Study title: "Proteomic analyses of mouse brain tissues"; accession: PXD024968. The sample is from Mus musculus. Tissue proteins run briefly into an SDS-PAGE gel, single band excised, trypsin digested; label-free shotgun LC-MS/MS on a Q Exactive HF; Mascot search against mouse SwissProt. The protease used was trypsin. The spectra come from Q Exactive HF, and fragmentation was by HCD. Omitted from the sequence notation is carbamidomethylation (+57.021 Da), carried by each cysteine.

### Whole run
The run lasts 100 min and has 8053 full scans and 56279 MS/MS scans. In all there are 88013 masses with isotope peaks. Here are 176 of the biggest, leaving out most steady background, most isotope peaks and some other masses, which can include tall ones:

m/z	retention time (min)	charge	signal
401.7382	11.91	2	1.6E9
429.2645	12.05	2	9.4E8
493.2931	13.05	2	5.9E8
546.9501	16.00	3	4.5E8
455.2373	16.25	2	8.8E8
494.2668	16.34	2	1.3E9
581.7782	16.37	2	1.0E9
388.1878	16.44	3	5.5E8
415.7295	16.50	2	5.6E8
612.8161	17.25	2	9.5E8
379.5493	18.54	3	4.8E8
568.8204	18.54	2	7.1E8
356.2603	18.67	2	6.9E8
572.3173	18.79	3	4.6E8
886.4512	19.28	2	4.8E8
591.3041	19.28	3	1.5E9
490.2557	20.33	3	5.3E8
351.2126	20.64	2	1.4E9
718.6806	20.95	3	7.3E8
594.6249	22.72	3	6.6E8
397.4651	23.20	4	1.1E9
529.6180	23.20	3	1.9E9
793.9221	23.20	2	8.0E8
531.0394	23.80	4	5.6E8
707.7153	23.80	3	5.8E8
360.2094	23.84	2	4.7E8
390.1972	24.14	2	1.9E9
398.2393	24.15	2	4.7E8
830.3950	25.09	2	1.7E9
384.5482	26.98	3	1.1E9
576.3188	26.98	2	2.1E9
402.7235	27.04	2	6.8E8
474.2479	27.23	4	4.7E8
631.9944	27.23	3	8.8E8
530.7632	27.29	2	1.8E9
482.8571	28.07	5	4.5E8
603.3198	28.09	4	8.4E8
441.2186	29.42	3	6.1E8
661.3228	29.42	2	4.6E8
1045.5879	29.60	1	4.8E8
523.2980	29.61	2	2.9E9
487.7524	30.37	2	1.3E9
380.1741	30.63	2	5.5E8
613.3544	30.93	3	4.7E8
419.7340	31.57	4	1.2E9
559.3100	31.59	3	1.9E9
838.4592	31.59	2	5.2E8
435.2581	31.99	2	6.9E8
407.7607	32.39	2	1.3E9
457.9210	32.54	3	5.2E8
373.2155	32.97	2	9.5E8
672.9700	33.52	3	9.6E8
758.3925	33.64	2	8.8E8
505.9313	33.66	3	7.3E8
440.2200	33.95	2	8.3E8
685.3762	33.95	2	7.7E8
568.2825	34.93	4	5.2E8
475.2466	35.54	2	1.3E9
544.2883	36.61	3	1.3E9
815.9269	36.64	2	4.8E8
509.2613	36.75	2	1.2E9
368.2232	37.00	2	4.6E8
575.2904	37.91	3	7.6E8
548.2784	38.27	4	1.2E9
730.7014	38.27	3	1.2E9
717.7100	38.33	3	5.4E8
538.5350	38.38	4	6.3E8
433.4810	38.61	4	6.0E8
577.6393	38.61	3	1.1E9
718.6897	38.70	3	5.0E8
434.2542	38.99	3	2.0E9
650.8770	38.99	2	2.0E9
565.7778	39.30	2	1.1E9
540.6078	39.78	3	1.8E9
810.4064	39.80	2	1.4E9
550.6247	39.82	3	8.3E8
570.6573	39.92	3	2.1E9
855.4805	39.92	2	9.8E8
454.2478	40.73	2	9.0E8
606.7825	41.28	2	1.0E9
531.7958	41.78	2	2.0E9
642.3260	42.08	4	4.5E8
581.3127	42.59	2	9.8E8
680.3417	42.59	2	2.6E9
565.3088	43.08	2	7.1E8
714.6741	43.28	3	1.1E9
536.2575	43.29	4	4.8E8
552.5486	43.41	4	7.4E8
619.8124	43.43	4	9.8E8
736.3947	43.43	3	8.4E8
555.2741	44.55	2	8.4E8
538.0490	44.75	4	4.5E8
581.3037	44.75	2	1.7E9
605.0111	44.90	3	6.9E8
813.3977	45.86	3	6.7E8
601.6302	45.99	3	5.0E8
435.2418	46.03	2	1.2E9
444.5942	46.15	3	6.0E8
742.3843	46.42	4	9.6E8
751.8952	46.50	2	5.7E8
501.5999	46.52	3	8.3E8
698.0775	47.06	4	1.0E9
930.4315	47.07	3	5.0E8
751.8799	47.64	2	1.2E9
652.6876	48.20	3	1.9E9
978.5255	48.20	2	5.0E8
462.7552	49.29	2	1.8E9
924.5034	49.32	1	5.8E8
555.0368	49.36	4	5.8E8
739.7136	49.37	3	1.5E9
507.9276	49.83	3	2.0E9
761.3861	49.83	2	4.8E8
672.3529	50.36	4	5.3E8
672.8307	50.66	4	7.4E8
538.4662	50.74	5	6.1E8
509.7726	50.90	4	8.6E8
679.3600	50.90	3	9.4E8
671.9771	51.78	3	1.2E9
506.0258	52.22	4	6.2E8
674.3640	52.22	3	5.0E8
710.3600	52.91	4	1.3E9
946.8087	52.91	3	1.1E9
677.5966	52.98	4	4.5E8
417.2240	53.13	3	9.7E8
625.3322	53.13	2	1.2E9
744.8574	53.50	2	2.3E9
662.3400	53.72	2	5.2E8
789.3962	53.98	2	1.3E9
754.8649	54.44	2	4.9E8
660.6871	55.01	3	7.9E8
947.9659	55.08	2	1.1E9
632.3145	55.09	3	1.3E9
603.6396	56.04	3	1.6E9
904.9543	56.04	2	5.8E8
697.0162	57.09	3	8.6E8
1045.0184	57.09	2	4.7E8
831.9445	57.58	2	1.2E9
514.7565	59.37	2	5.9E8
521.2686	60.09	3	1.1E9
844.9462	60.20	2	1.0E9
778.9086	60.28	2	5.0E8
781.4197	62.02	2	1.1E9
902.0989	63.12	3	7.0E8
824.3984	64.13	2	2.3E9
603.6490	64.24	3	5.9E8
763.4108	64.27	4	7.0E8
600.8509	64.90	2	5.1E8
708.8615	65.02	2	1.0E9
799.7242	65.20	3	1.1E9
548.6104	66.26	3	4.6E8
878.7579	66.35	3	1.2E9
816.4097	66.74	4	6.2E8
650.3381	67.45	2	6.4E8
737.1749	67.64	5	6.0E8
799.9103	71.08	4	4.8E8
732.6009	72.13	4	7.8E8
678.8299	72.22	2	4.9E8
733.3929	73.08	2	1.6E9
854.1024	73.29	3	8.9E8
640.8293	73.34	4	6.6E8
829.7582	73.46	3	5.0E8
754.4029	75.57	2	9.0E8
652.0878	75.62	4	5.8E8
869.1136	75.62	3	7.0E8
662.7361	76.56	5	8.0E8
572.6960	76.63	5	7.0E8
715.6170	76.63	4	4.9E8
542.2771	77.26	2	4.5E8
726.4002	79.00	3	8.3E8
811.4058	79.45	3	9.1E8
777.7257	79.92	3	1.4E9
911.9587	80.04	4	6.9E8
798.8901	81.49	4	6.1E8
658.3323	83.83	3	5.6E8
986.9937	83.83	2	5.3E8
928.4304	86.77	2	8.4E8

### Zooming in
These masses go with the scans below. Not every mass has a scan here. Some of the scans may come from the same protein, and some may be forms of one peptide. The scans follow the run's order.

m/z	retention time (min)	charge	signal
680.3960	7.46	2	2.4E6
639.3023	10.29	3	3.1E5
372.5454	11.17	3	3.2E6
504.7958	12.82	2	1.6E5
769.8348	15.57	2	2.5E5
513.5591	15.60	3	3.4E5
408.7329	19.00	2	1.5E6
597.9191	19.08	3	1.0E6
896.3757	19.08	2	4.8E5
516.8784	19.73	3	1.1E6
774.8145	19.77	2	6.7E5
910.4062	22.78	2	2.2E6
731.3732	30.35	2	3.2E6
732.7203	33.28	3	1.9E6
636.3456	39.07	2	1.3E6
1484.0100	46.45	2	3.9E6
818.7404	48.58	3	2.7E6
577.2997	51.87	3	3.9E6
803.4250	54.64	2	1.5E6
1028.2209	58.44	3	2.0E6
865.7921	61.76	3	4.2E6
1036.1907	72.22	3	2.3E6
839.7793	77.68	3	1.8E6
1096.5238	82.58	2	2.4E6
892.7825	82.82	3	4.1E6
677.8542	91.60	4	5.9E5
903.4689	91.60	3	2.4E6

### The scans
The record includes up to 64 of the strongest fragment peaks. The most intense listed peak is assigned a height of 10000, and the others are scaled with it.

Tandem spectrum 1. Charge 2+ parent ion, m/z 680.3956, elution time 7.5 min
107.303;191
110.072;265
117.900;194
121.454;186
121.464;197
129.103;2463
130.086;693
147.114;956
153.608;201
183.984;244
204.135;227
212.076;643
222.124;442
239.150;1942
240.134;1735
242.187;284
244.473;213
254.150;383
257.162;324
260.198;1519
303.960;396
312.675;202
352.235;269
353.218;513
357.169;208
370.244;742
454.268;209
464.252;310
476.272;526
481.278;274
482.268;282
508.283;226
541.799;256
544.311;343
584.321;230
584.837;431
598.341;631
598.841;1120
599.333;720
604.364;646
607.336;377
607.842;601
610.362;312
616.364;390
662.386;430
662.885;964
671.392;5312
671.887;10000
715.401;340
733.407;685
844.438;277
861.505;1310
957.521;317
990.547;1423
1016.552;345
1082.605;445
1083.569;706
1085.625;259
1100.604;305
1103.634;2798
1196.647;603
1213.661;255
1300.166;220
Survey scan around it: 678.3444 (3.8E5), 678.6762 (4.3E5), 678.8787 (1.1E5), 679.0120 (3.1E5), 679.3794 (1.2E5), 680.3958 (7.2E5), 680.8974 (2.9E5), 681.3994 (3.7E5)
Top candidate: KQVFLCLPNLK
Reliability: 0.25
Next best: none found
Peak assignments:
mz,ion
129.103,y(1)-H2O
130.086,y(1)-NH3
147.114,y(1)
239.150,b(2)-H2O
240.134,b(2)-NH3
242.187,y(2)-H2O
257.162,b(2)
260.198,y(2)
454.268,y(4)-NH3
541.799,b(9)-H2O++
598.341,b(10)-H2O++
607.336,b(10)++
607.842,y(10)-NH3++
671.392,precursor-H2O++
671.887,precursor-NH3++
1083.569,b(9)-NH3
1100.604,b(9)
1103.634,y(9)
1196.647,b(10)-NH3

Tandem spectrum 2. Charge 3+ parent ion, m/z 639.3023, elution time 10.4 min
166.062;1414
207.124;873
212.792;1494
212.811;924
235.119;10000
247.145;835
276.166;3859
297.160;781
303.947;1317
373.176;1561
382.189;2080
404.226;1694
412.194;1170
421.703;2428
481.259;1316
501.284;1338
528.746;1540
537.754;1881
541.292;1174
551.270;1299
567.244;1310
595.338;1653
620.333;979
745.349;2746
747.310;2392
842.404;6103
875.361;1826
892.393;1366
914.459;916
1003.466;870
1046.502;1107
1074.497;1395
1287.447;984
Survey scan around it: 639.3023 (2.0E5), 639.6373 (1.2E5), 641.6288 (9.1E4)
Top candidate: RVECSDQKAPPAGEDTR
Reliability: 0.90
Next best: none found
Peak assignments:
mz,ion
276.166,y(2)
373.176,y(7)++
421.703,y(8)++
528.746,b(9)-H2O++
537.754,b(9)++
567.244,internal PPAGED
745.349,y(7)
747.310,b(6)
842.404,y(8)
875.361,b(7)
1003.466,b(8)
1046.502,a(9)
1074.497,b(9)

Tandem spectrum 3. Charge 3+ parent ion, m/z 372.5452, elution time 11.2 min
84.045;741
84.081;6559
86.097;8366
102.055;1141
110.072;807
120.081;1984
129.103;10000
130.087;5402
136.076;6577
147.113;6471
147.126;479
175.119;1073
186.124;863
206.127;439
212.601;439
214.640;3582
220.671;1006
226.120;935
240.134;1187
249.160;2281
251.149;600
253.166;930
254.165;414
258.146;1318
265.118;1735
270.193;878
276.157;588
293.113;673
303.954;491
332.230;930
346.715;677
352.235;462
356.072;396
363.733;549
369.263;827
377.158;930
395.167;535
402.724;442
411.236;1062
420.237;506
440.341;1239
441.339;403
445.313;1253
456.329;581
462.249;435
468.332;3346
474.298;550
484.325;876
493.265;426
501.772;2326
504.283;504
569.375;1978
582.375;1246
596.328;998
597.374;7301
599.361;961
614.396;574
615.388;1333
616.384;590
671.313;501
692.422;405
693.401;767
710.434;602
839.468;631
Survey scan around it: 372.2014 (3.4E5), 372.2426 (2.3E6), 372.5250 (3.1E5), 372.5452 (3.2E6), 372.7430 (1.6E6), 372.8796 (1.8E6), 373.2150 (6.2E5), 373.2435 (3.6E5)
Top candidate: GAVRLNVEEK as its M+1 isotope
Reliability: 0.45
Next best: none found
Peak assignments:
mz,ion
84.045,immonium E-H2O
84.081,immonium K-NH3
86.097,immonium L/I
102.055,immonium E
129.103,y(1)-H2O
130.087,y(1)-NH3
147.113,y(1)
249.160,b(5)++
258.146,y(2)-H2O
276.157,y(2)
346.715,b(7)-H2O++
369.263,internal VRL
411.236,b(8)-H2O++
420.237,b(8)++
692.422,b(7)-H2O
693.401,b(7)-NH3
710.434,b(7)
839.468,b(8)

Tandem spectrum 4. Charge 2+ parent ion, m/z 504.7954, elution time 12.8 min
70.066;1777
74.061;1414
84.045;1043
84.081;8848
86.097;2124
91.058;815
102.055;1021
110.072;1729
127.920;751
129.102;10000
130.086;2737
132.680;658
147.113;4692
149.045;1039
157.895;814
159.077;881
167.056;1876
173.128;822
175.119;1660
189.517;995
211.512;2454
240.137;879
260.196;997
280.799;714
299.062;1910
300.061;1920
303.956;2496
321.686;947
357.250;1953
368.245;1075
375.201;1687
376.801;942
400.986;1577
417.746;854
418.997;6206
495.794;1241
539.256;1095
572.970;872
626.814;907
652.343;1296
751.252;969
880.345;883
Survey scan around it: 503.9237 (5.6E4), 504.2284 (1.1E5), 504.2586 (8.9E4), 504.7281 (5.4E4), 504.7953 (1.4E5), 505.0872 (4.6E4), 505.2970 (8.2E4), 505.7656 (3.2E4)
Top candidate: TGDHKLPLK
Reliability: 0.99
Next best: none found
Peak assignments:
mz,ion
70.066,immonium P
74.061,a(1)
84.081,immonium K-NH3
86.097,immonium L/I
110.072,immonium H
129.102,y(1)-H2O
130.086,y(1)-NH3
147.113,y(1)
159.077,b(2)
260.196,y(2)
357.250,y(3)
368.245,y(6)++
375.201,b(7)++
495.794,precursor-H2O++
539.256,b(5)
652.343,b(6)

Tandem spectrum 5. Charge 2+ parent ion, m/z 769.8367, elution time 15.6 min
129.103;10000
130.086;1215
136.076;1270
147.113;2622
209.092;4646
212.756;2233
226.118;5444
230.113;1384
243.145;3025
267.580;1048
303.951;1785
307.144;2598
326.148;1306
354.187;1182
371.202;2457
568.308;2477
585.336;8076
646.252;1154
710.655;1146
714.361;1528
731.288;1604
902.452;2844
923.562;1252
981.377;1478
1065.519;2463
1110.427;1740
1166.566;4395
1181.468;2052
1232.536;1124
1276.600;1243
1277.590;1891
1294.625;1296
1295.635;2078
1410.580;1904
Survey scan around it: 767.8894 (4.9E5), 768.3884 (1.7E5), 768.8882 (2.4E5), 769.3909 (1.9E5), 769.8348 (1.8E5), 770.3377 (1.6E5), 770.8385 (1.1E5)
Top candidate: KTQAESYCYTCK
Reliability: 0.99
Next best: none found
Peak assignments:
mz,ion
129.103,y(1)-H2O
130.086,y(1)-NH3
136.076,immonium Y
147.113,y(1)
307.144,y(2)
646.252,y(10)-H2O++
731.288,y(5)
981.377,y(7)
1110.427,y(8)
1181.468,y(9)
1232.536,b(10)
1410.580,y(11)

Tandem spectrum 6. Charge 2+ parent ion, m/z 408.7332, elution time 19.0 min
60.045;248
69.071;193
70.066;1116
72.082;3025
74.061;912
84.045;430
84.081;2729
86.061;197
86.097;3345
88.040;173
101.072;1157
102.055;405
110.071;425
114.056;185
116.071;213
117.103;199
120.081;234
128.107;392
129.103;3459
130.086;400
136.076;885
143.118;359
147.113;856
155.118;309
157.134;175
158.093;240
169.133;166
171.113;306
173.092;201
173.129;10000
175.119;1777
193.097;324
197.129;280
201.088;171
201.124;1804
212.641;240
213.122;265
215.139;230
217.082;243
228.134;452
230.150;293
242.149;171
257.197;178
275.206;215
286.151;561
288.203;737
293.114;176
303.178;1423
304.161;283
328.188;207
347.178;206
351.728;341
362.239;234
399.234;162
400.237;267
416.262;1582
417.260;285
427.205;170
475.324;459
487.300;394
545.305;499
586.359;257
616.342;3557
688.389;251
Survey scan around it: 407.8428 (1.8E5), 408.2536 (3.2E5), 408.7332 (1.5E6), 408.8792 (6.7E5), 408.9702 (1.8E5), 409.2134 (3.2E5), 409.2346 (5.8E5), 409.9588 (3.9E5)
Top candidate: TVAELQR
Reliability: 0.99
Next best: none found
Peak assignments:
mz,ion
72.082,immonium V
74.061,a(1)
84.045,immonium E-H2O
86.097,immonium L/I
101.072,immonium Q
102.055,immonium E
143.118,internal VA-CO
158.093,y(1)-NH3
171.113,internal VA
173.092,internal AE-CO
173.129,a(2)
175.119,y(1)
201.088,internal AE
201.124,b(2)
242.149,internal LQ
286.151,y(2)-NH3
303.178,y(2)
399.234,y(3)-NH3
416.262,y(3)
545.305,y(4)
616.342,y(5)

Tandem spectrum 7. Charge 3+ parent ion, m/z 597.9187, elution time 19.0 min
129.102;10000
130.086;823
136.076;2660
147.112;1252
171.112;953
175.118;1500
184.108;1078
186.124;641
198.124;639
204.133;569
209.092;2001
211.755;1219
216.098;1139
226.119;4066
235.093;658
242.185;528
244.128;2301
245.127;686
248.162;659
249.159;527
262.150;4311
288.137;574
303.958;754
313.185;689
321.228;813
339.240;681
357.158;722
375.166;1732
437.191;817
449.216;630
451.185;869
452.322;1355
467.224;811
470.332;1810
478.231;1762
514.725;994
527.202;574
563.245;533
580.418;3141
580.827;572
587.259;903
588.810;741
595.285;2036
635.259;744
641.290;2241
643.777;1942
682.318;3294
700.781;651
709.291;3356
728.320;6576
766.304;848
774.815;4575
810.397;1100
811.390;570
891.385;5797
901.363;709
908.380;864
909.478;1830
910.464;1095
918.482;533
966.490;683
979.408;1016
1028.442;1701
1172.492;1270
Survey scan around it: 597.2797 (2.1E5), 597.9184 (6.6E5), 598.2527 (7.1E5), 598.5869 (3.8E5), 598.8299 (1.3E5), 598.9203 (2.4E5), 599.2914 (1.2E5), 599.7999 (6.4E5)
Top candidate: DKMMNGSHYSYSESR
Reliability: 0.99
Next best: none found
Peak assignments:
mz,ion
136.076,immonium Y
175.118,y(1)
226.119,b(2)-H2O
244.128,b(2)
245.127,y(2)-NH3
262.150,y(2)
357.158,b(3)-H2O
375.166,b(3)
437.191,y(7)-H2O++
451.185,b(8)++
514.725,y(8)++
635.259,y(11)-NH3++
641.290,y(5)
643.777,y(11)++
700.781,y(12)-NH3++
709.291,y(12)++
728.320,y(6)
766.304,y(13)-NH3++
774.815,y(13)++
891.385,y(7)
901.363,b(8)
1028.442,y(8)
1172.492,y(10)

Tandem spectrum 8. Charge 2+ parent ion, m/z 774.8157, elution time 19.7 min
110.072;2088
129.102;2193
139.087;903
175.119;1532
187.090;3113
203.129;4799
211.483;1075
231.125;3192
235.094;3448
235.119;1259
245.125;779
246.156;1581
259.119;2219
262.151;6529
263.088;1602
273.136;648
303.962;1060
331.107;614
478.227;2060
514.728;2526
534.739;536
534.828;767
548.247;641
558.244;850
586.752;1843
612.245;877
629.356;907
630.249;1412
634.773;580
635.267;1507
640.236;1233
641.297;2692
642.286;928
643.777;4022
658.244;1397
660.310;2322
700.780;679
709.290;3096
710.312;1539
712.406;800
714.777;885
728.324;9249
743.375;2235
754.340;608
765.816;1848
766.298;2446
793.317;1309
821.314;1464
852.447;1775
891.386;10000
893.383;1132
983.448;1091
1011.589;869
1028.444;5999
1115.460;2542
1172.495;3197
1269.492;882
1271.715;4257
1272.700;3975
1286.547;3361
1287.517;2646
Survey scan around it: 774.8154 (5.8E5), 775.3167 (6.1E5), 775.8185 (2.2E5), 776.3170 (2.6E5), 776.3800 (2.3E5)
Relative to scan 7, this peptide measures about 243.12 Da lighter. The peaks in common include that scan's y(5), y(6), y(7), y(8), y(8)++, y(10), y(11)++ and y(12)++. Moved by the same mass: scan 7's b(8) to 658.244 (b(6) here).
Top candidate: MMNGSHYSYSESR
Reliability: 0.99
Next best: none found
Peak assignments:
mz,ion
110.072,immonium H
175.119,y(1)
235.094,a(2)
245.125,y(2)-NH3
262.151,y(2)
263.088,b(2)
478.227,y(4)
514.728,y(8)++
558.244,y(9)++
586.752,y(10)++
630.249,a(6)
634.773,y(11)-H2O++
635.267,y(11)-NH3++
640.236,b(6)-H2O
641.297,y(5)
643.777,y(11)++
658.244,b(6)
700.780,y(12)-NH3++
709.290,y(12)++
710.312,y(6)-H2O
728.324,y(6)
765.816,precursor-H2O++
766.298,precursor-NH3++
793.317,a(7)
821.314,b(7)
891.386,y(7)
1028.444,y(8)
1115.460,y(9)
1172.495,y(10)
1269.492,y(11)-NH3
1286.547,y(11)

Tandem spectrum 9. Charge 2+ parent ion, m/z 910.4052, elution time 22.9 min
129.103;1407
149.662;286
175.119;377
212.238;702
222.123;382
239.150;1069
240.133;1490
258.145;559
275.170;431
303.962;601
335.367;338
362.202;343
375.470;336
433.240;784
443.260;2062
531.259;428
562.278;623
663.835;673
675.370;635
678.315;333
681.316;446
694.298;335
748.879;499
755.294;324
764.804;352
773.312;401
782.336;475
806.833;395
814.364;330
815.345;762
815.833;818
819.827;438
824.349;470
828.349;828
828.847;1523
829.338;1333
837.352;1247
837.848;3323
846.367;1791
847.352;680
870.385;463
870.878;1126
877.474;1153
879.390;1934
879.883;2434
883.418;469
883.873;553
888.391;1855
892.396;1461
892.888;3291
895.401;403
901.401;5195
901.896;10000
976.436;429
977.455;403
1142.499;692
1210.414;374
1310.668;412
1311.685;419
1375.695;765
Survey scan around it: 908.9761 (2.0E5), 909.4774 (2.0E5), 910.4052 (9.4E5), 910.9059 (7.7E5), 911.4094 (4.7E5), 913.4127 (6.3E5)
Top candidate: no confident match

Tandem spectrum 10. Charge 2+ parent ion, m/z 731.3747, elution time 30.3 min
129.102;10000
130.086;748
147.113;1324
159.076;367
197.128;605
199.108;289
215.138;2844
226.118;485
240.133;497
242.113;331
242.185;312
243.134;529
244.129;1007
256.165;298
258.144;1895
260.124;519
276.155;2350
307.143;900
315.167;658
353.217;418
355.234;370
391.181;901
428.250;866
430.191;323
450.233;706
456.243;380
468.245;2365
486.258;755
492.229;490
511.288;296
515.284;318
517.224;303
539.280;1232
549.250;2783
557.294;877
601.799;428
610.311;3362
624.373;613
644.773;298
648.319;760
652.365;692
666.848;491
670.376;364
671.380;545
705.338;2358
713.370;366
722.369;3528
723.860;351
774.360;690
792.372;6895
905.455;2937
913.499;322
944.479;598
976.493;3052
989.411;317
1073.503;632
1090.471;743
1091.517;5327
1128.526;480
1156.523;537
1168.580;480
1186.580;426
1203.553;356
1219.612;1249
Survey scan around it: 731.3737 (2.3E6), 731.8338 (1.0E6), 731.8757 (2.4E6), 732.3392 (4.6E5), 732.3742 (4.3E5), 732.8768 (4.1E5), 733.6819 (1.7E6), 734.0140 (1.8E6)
Top candidate: EIKDAISGVGTDEK
Reliability: 0.99
Next best: none found
Peak assignments:
mz,ion
129.102,y(1)-H2O
130.086,y(1)-NH3
147.113,y(1)
159.076,internal GT
215.138,a(2)
242.185,internal IK
243.134,b(2)
244.129,internal KD
258.144,y(2)-H2O
276.155,y(2)
315.167,internal KDA
353.217,b(3)-H2O
391.181,y(3)
428.250,internal IKDA
468.245,b(4)-H2O
486.258,b(4)
492.229,y(4)
539.280,b(5)-H2O
549.250,y(5)
557.294,b(5)
601.799,y(12)-NH3++
610.311,y(12)++
648.319,y(6)
652.365,b(6)-H2O
666.848,y(13)++
670.376,b(6)
705.338,y(7)
722.369,precursor-H2O++
774.360,y(8)-H2O
792.372,y(8)
905.455,y(9)
913.499,b(9)
976.493,y(10)
1073.503,y(11)-H2O
1091.517,y(11)
1168.580,b(12)-H2O
1219.612,y(12)

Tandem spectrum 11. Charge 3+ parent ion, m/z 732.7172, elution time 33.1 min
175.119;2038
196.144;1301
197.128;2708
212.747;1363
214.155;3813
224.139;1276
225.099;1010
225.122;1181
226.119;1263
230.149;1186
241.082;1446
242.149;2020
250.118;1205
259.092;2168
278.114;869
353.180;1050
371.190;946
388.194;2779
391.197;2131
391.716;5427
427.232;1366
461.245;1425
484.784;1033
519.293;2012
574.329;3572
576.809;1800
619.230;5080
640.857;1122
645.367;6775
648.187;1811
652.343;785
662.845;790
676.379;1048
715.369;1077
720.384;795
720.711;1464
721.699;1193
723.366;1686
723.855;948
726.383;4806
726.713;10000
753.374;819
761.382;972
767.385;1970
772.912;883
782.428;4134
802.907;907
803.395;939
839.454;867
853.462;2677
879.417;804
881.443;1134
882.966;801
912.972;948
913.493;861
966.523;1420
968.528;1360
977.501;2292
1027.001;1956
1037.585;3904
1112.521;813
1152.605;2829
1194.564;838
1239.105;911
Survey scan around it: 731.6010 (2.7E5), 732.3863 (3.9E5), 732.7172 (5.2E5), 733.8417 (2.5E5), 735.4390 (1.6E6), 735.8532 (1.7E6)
Top candidate: LQLQELSDTWQAHLSRGGR as its M+1 isotope
Reliability: 0.60
Next best: none found
Peak assignments:
mz,ion
175.119,y(1)
214.155,a(2)
224.139,b(2)-H2O
225.122,b(2)-NH3
242.149,b(2)
353.180,internal LQE-H2O
371.190,internal LQE
391.716,y(7)++
427.232,y(8)++
645.367,y(6)
726.383,precursor-H2O+++
726.713,precursor-NH3+++
767.385,b(13)-NH3++
782.428,y(7)
853.462,y(8)
977.501,y(17)++

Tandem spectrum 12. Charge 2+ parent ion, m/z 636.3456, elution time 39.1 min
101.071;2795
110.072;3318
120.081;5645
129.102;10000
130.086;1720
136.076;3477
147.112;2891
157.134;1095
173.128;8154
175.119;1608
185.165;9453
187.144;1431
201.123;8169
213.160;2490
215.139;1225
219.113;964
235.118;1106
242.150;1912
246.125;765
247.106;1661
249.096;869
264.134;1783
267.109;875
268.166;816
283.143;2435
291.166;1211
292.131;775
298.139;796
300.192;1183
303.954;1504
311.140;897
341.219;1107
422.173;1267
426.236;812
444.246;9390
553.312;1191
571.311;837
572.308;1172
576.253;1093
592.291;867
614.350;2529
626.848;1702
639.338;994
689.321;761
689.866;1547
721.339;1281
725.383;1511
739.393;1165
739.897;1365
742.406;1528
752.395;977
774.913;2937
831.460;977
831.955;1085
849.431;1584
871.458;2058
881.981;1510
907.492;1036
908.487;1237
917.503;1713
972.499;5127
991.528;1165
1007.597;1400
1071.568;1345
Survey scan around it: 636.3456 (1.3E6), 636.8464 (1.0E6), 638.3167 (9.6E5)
Top candidate: SLVTEQGLPAEK
Reliability: 0.99
Next best: none found
Peak assignments:
mz,ion
101.071,immonium Q
129.102,y(1)-H2O
130.086,y(1)-NH3
147.112,y(1)
173.128,a(2)
201.123,b(2)
268.166,internal GLP
298.139,internal PAE
300.192,b(3)
426.236,y(4)-H2O
444.246,y(4)
614.350,y(6)
725.383,y(7)-NH3
742.406,y(7)
871.458,y(8)
907.492,b(9)-H2O
972.499,y(9)
1071.568,y(10)

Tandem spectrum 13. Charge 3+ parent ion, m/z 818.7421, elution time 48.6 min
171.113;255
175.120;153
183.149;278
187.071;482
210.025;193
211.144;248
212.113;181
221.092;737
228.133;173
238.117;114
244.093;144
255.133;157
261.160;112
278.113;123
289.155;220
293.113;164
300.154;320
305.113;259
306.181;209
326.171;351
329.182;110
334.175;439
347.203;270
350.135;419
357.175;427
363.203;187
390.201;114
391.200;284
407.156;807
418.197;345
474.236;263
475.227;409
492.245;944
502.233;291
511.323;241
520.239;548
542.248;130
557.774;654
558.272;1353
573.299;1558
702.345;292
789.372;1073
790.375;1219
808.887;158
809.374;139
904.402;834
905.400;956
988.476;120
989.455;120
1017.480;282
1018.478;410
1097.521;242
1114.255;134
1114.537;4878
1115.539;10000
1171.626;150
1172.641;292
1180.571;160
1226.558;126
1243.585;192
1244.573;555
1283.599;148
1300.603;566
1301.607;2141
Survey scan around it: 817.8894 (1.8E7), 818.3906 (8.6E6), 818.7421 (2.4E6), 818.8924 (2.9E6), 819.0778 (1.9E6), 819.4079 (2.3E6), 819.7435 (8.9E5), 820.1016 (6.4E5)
Top candidate: no peptide assigned
Some peaks fit a peptide that may have been co-isolated: YGIGEPLDSEPETAR, 2+, precursor 817.39. Ions: y(1) 175.120, b(2) 221.092, b(3) 334.175, y(3) 347.203, b(4) 391.200, b(5) 520.239, y(5) 573.299, y(6) 702.345, y(7) 789.372, y(8) 904.402, y(9) 1017.480, y(10) 1114.537, y(11) 1243.585, y(12) 1300.603

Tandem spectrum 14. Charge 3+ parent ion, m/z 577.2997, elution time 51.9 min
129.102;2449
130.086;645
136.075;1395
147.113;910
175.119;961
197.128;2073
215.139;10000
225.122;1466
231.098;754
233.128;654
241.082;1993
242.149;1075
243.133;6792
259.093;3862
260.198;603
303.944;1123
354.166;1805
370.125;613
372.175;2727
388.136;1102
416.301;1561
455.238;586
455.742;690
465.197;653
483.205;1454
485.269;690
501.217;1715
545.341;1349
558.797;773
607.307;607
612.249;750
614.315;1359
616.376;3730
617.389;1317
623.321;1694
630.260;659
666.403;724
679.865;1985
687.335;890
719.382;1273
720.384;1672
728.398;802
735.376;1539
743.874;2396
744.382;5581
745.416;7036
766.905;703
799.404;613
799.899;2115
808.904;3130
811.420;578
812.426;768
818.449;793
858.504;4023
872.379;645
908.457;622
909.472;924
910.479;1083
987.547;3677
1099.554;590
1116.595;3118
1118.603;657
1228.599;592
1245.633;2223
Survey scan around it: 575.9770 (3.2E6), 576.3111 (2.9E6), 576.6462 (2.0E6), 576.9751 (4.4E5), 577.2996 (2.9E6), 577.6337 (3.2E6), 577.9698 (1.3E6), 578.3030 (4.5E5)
Top candidate: EQ[Deamidated]LLEREEEIAELK
Reliability: 0.80
Next best: none found
Peak assignments:
mz,ion
129.102,y(1)-H2O
130.086,y(1)-NH3
147.113,y(1)
231.098,a(2)
241.082,b(2)-H2O
259.093,b(2)
260.198,y(2)
354.166,b(3)-H2O
370.125,internal EEE-H2O
372.175,b(3)
388.136,internal EEE
485.269,b(4)
501.217,internal EEEI
558.797,y(9)++
614.315,b(5)
623.321,y(10)++
679.865,y(11)++
1099.554,y(9)-NH3
1116.595,y(9)
1228.599,y(10)-NH3
1245.633,y(10)

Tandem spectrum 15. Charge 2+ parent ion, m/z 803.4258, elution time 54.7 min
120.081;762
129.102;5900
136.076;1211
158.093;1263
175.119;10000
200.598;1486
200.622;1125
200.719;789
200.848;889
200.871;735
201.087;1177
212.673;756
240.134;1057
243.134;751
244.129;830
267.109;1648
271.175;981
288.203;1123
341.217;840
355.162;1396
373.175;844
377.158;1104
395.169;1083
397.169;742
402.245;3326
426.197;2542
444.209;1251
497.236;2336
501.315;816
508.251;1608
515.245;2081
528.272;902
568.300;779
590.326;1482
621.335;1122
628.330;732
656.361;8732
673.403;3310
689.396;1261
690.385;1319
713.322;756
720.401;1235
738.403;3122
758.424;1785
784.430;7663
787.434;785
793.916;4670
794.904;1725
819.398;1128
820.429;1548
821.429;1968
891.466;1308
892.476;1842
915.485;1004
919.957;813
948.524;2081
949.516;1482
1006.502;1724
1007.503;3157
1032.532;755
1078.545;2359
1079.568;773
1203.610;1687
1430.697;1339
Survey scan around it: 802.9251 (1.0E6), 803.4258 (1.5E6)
Top candidate: EALGRYEAALEGAVR as its M+1 isotope
Reliability: 0.99
Next best: none found
Peak assignments:
mz,ion
136.076,immonium Y
158.093,y(1)-NH3
175.119,y(1)
201.087,b(2)
402.245,y(4)
738.403,y(14)++
793.916,precursor-H2O++
819.398,b(7)
915.485,y(9)
1078.545,y(10)
1203.610,b(11)

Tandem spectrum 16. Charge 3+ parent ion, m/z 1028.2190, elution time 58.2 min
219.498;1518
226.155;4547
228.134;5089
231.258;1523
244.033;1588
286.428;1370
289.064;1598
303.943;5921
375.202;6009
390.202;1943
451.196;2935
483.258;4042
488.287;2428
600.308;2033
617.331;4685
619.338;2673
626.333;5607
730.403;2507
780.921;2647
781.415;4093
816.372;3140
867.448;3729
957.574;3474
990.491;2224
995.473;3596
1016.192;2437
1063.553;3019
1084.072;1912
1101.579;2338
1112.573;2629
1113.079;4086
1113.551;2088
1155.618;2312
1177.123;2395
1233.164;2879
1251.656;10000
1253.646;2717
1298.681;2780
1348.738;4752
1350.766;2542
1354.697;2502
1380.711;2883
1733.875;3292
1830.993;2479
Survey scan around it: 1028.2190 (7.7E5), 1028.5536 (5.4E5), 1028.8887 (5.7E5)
Top candidate: no peptide assigned

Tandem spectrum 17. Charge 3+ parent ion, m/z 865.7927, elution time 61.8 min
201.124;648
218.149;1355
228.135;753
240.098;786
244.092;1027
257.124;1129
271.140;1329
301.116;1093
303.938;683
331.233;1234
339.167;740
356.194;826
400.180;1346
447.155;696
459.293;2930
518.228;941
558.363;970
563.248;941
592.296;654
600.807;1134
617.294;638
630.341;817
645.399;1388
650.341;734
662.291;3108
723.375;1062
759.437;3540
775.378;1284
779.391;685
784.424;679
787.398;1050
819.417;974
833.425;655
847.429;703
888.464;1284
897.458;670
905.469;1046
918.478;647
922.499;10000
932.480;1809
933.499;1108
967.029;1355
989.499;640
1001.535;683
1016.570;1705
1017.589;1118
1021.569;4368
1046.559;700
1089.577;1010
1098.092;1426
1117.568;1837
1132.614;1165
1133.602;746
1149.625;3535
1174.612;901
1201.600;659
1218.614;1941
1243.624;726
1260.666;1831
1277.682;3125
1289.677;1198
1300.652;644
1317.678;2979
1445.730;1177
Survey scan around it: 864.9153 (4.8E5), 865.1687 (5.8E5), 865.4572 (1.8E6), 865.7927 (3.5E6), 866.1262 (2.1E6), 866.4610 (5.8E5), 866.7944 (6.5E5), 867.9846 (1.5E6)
Top candidate: VGNEYVTKGQTVDQVHHAVNALSK as its M+1 isotope
Reliability: 0.45
Next best: none found
Peak assignments:
mz,ion
201.124,y(4)-NH3++
271.140,b(3)
400.180,b(4)
563.248,b(5)
967.029,y(18)++
1016.570,y(19)++
1089.577,y(20)-NH3++
1098.092,y(20)++
1300.652,y(12)-H2O

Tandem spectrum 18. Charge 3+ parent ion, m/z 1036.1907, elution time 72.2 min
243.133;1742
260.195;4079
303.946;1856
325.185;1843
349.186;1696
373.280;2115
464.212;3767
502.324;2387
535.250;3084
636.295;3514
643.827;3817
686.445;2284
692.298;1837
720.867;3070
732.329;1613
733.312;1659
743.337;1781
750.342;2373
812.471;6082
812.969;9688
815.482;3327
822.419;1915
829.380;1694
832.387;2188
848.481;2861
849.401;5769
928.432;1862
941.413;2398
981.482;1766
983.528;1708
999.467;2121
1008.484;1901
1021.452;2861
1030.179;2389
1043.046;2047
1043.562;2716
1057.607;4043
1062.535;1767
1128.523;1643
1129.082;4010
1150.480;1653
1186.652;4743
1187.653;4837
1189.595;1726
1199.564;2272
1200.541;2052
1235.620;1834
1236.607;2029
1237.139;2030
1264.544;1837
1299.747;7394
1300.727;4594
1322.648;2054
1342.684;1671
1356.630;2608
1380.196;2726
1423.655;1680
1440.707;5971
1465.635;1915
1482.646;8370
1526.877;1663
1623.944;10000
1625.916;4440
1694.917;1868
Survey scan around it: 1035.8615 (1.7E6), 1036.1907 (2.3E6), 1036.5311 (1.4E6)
Top candidate: YGKDATNVGDEGGFAPNILENKEALELLK as its M+1 isotope
Reliability: 0.90
Next best: none found
Peak assignments:
mz,ion
243.133,internal LE
260.195,y(2)
325.185,internal PNI
349.186,b(3)
373.280,y(3)
464.212,b(4)
502.324,y(4)
535.250,b(5)
636.295,b(6)
686.445,y(6)
732.329,b(7)-H2O
733.312,b(7)-NH3
750.342,b(7)
812.471,y(14)++
812.969,y(14)++ isotope
815.482,y(7)
832.387,b(8)-NH3
849.401,b(8)
1021.452,b(10)
1030.179,precursor-NH3+++
1043.046,y(19)++
1057.607,y(9)
1129.082,y(21)++
1150.480,b(11)
1186.652,y(10)
1187.653,y(10) isotope
1235.620,y(23)++
1264.544,b(13)
1299.747,y(11)
1465.635,b(15)-NH3
1482.646,b(15)
1526.877,y(13)
1623.944,y(14)

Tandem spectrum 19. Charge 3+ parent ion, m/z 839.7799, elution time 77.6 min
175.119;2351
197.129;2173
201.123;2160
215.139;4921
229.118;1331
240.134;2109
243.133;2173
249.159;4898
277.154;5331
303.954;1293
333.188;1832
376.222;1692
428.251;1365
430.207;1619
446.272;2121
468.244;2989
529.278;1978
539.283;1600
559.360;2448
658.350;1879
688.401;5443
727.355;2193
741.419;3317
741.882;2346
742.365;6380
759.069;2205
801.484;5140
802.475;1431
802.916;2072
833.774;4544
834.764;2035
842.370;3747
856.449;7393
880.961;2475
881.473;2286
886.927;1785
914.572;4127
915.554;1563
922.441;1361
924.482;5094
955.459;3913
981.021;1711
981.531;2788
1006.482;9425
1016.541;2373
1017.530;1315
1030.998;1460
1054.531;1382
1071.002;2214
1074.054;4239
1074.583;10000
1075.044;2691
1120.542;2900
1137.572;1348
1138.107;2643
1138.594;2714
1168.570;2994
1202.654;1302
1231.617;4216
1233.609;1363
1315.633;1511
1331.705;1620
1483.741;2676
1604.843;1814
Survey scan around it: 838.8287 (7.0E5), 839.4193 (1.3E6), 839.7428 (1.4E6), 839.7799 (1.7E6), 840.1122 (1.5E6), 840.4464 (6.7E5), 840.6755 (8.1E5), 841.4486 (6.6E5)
Relative to scan 10, the neutral mass is about 1055.58 Da heavier. Shared peaks include that scan's b(2). Moved by the same mass, divided by the ion's charge: scan 10's y(5) to 1604.843 (y(14) here), y(12)++ to 1138.107 (y(21)++ here).
Top candidate: EIKDAISGVGTDEKCLIEILASR
Reliability: 0.99
Next best: none found
Peak assignments:
mz,ion
175.119,y(1)
201.123,internal IS
215.139,a(2)
243.133,b(2)
333.188,y(3)
428.251,internal IKDA
446.272,y(4)
468.244,b(4)-H2O
539.283,b(5)-H2O
559.360,y(5)
688.401,y(6)
759.069,y(21)+++
801.484,y(7)
802.916,y(14)++
833.774,precursor-H2O+++
880.961,y(16)++
914.572,y(8)
924.482,y(17)++
981.021,y(18)++
981.531,y(18)++ isotope
1016.541,y(19)++
1054.531,b(11)-NH3
1074.054,y(20)++
1074.583,y(9)
1138.107,y(21)++
1168.570,b(12)-H2O
1315.633,b(13)
1604.843,y(14)

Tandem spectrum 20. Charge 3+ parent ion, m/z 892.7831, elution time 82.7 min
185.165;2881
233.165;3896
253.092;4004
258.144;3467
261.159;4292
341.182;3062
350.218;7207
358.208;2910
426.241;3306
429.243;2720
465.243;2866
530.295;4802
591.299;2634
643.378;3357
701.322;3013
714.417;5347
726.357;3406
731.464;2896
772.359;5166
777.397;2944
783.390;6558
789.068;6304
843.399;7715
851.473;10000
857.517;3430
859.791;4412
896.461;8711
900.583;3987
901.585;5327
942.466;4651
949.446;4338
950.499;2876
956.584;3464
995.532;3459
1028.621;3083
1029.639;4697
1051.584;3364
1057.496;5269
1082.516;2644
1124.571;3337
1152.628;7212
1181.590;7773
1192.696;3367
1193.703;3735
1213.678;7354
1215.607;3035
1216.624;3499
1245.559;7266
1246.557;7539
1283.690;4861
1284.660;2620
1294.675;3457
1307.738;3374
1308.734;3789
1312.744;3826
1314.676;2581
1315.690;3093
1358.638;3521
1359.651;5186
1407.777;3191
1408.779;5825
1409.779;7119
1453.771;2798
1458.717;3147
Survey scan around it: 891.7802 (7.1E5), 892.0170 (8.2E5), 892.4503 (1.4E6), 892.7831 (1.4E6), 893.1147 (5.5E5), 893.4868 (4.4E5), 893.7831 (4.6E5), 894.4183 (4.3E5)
Top candidate: TAIAKAGYTDQVVIGMDVAASEFYR
Reliability: 0.90
Next best: none found
Peak assignments:
mz,ion
701.322,y(5)
772.359,y(6)
843.399,y(7)
942.466,y(8)
1057.496,y(9)
1245.559,y(11)
1246.557,y(11) isotope
1358.638,y(12)
1359.651,y(12) isotope

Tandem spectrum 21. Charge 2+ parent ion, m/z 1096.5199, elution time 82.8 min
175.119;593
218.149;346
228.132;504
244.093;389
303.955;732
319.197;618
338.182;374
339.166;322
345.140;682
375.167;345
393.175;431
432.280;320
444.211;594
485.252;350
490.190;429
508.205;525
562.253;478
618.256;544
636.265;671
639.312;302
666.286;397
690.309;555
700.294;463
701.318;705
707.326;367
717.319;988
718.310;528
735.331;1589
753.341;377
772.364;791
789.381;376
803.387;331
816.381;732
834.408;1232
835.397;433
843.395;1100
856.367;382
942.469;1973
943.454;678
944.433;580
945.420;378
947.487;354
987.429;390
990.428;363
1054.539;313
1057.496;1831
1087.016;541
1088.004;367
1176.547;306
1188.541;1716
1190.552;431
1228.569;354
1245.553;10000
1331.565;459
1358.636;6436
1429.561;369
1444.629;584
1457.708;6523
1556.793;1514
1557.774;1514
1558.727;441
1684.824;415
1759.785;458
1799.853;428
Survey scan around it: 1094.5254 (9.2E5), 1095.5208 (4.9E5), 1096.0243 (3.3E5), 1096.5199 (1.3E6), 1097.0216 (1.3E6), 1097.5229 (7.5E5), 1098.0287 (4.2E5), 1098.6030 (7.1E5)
Relative to scan 20, the neutral mass is about 484.30 Da lighter. Recurring here: scan 20's y(5), y(6), y(7), y(8), y(9), y(11) and y(12).
Top candidate: AGYTDQVVIGMDVAASEFYR
Reliability: 0.99
Next best: none found
Peak assignments:
mz,ion
175.119,y(1)
228.132,internal QV
244.093,internal DQ
338.182,y(2)
345.140,internal TDQ
375.167,b(4)-H2O
393.175,b(4)
444.211,internal TDQV
485.252,y(3)
490.190,b(5)-H2O
508.205,b(5)
618.256,b(6)-H2O
636.265,b(6)
701.318,y(5)
717.319,b(7)-H2O
718.310,b(7)-NH3
735.331,b(7)
772.364,y(6)
816.381,b(8)-H2O
834.408,b(8)
843.395,y(7)
942.469,y(8)
947.487,b(9)
1057.496,y(9)
1088.004,precursor-NH3++
1188.541,y(10)
1245.553,y(11)
1358.636,y(12)
1457.708,y(13)
1556.793,y(14)
1684.824,y(15)
1799.853,y(16)
Probable second peptide in the scan: ELTERAEDEEEINAELTAK, 2+, precursor 1095.53. Ions: y(2) 218.149, y(3) 319.197, y(4) 432.280, b(8) 944.433, b(11) 1331.565

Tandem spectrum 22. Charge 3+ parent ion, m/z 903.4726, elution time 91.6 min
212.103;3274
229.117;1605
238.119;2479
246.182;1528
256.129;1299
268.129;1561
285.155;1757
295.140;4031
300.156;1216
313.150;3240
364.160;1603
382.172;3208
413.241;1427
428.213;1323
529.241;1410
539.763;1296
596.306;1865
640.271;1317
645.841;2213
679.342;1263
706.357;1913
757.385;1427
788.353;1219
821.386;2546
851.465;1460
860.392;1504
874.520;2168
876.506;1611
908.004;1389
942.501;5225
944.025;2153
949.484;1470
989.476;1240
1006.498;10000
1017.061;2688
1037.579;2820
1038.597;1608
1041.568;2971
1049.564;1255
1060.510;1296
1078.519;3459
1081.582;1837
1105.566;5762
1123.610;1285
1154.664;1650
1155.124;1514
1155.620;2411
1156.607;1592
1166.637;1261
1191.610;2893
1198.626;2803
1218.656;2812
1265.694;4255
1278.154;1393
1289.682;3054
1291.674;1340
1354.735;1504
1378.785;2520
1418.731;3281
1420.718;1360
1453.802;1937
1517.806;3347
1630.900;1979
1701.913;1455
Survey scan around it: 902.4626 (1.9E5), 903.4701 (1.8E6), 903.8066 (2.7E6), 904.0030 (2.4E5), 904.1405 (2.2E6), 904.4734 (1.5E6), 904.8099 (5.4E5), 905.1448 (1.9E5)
Top candidate: GPGTSFEFALAIVEALVGKDM[Oxidation]ANQVK
Reliability: 0.99
Next best: none found
Peak assignments:
mz,ion
212.103,b(3)
229.117,internal VE
238.119,internal PGT-H2O
246.182,y(2)
256.129,internal PGT
285.155,a(4)
295.140,b(4)-H2O
300.156,internal VEA
313.150,b(4)
382.172,b(5)-H2O
413.241,internal AIVE
529.241,b(6)-H2O
706.357,y(6)
757.385,y(7)-CH4SO
821.386,y(7)
851.465,y(16)++
908.004,y(17)++
942.501,y(9)-CH4SO
949.484,y(8)
989.476,b(10)-H2O
1006.498,y(9)
1017.061,y(19)++
1041.568,y(10)-CH4SO
1060.510,b(11)-H2O
1078.519,b(11)
1081.582,y(20)++
1105.566,y(10)
1155.124,y(21)++
1155.620,y(21)++ isotope
1166.637,y(22)-CH4SO++
1191.610,b(12)
1198.626,y(22)++
1218.656,y(11)
1289.682,y(12)
1354.735,y(13)-CH4SO
1418.731,y(13)
1453.802,y(14)-CH4SO
1517.806,y(14)
1630.900,y(15)
1701.913,y(16)

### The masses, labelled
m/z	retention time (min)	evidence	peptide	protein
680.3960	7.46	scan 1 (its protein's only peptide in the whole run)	KQVFLCLPNLK (only a guess)	Lrrc77, if the peptide is right (rests on one peptide)
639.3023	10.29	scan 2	RVECSDQKAPPAGEDTR	Trim72
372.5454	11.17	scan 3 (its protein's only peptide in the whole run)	GAVRLNVEEK as its M+1 isotope (only a guess)	G3bp1, if the peptide is right (rests on one peptide)
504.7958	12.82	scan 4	TGDHKLPLK	Cmya5
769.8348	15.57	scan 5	KTQAESYCYTCK	Cmya5
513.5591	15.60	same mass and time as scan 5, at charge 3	KTQAESYCYTCK	Cmya5
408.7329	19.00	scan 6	TVAELQR	Smtnl2
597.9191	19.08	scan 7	DKMMNGSHYSYSESR	Park7
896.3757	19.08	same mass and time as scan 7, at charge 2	DKMMNGSHYSYSESR	Park7
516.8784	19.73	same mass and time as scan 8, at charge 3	MMNGSHYSYSESR	Park7
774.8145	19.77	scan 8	MMNGSHYSYSESR	Park7
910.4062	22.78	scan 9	unknown	-
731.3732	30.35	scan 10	EIKDAISGVGTDEK	Anxa6
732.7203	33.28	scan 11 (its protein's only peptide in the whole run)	LQLQELSDTWQAHLSRGGR as its M+1 isotope (uncertain)	Evi5l, if the peptide is right (rests on one peptide)
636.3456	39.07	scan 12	SLVTEQGLPAEK	Cmya5
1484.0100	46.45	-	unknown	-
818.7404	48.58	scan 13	unknown	-
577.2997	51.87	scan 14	EQ[Deamidated]LLEREEEIAELK (uncertain)	Ppfia3, if the peptide is right
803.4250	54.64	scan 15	EALGRYEAALEGAVR as its M+1 isotope	Smtnl2
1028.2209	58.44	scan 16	unknown	-
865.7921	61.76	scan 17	VGNEYVTKGQTVDQVHHAVNALSK as its M+1 isotope (only a guess)	Myh3, if the peptide is right
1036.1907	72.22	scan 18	YGKDATNVGDEGGFAPNILENKEALELLK as its M+1 isotope	Eno1
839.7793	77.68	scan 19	EIKDAISGVGTDEKCLIEILASR	Anxa6
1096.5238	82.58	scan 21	AGYTDQVVIGMDVAASEFYR	Eno1
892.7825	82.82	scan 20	TAIAKAGYTDQVVIGMDVAASEFYR	Eno1
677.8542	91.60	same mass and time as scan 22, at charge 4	GPGTSFEFALAIVEALVGKDM[Oxidation]ANQVK	Park7
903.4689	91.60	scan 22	GPGTSFEFALAIVEALVGKDM[Oxidation]ANQVK	Park7

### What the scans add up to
- Scans 4, 5 and 12: 3 peptides of Cardiomyopathy-associated protein 5 (Cmya5, Q70KF4). These scans cover residues 928-936, 1956-1967 and 3176-3187 of its 3739 residues.
- Scans 6 and 15: 2 peptides of Smoothelin-like protein 2 (Smtnl2, Q8CI12). These scans cover residues 15-29 and 59-65 of its 456 residues.
- Scans 7, 8 and 22: 3 peptides of Parkinson disease protein 7 homolog (Park7, Q99LX0). These scans cover residues 131-145 and 157-182 of its 189 residues.
- Scans 10 and 19: 2 peptides of Annexin A6 (Anxa6, P14824). These scans cover residues 100-122 of its 673 residues.
- Scans 18, 20 and 21: 3 peptides of Alpha-enolase (Eno1, P17182). These scans cover residues 200-253 of its 434 residues.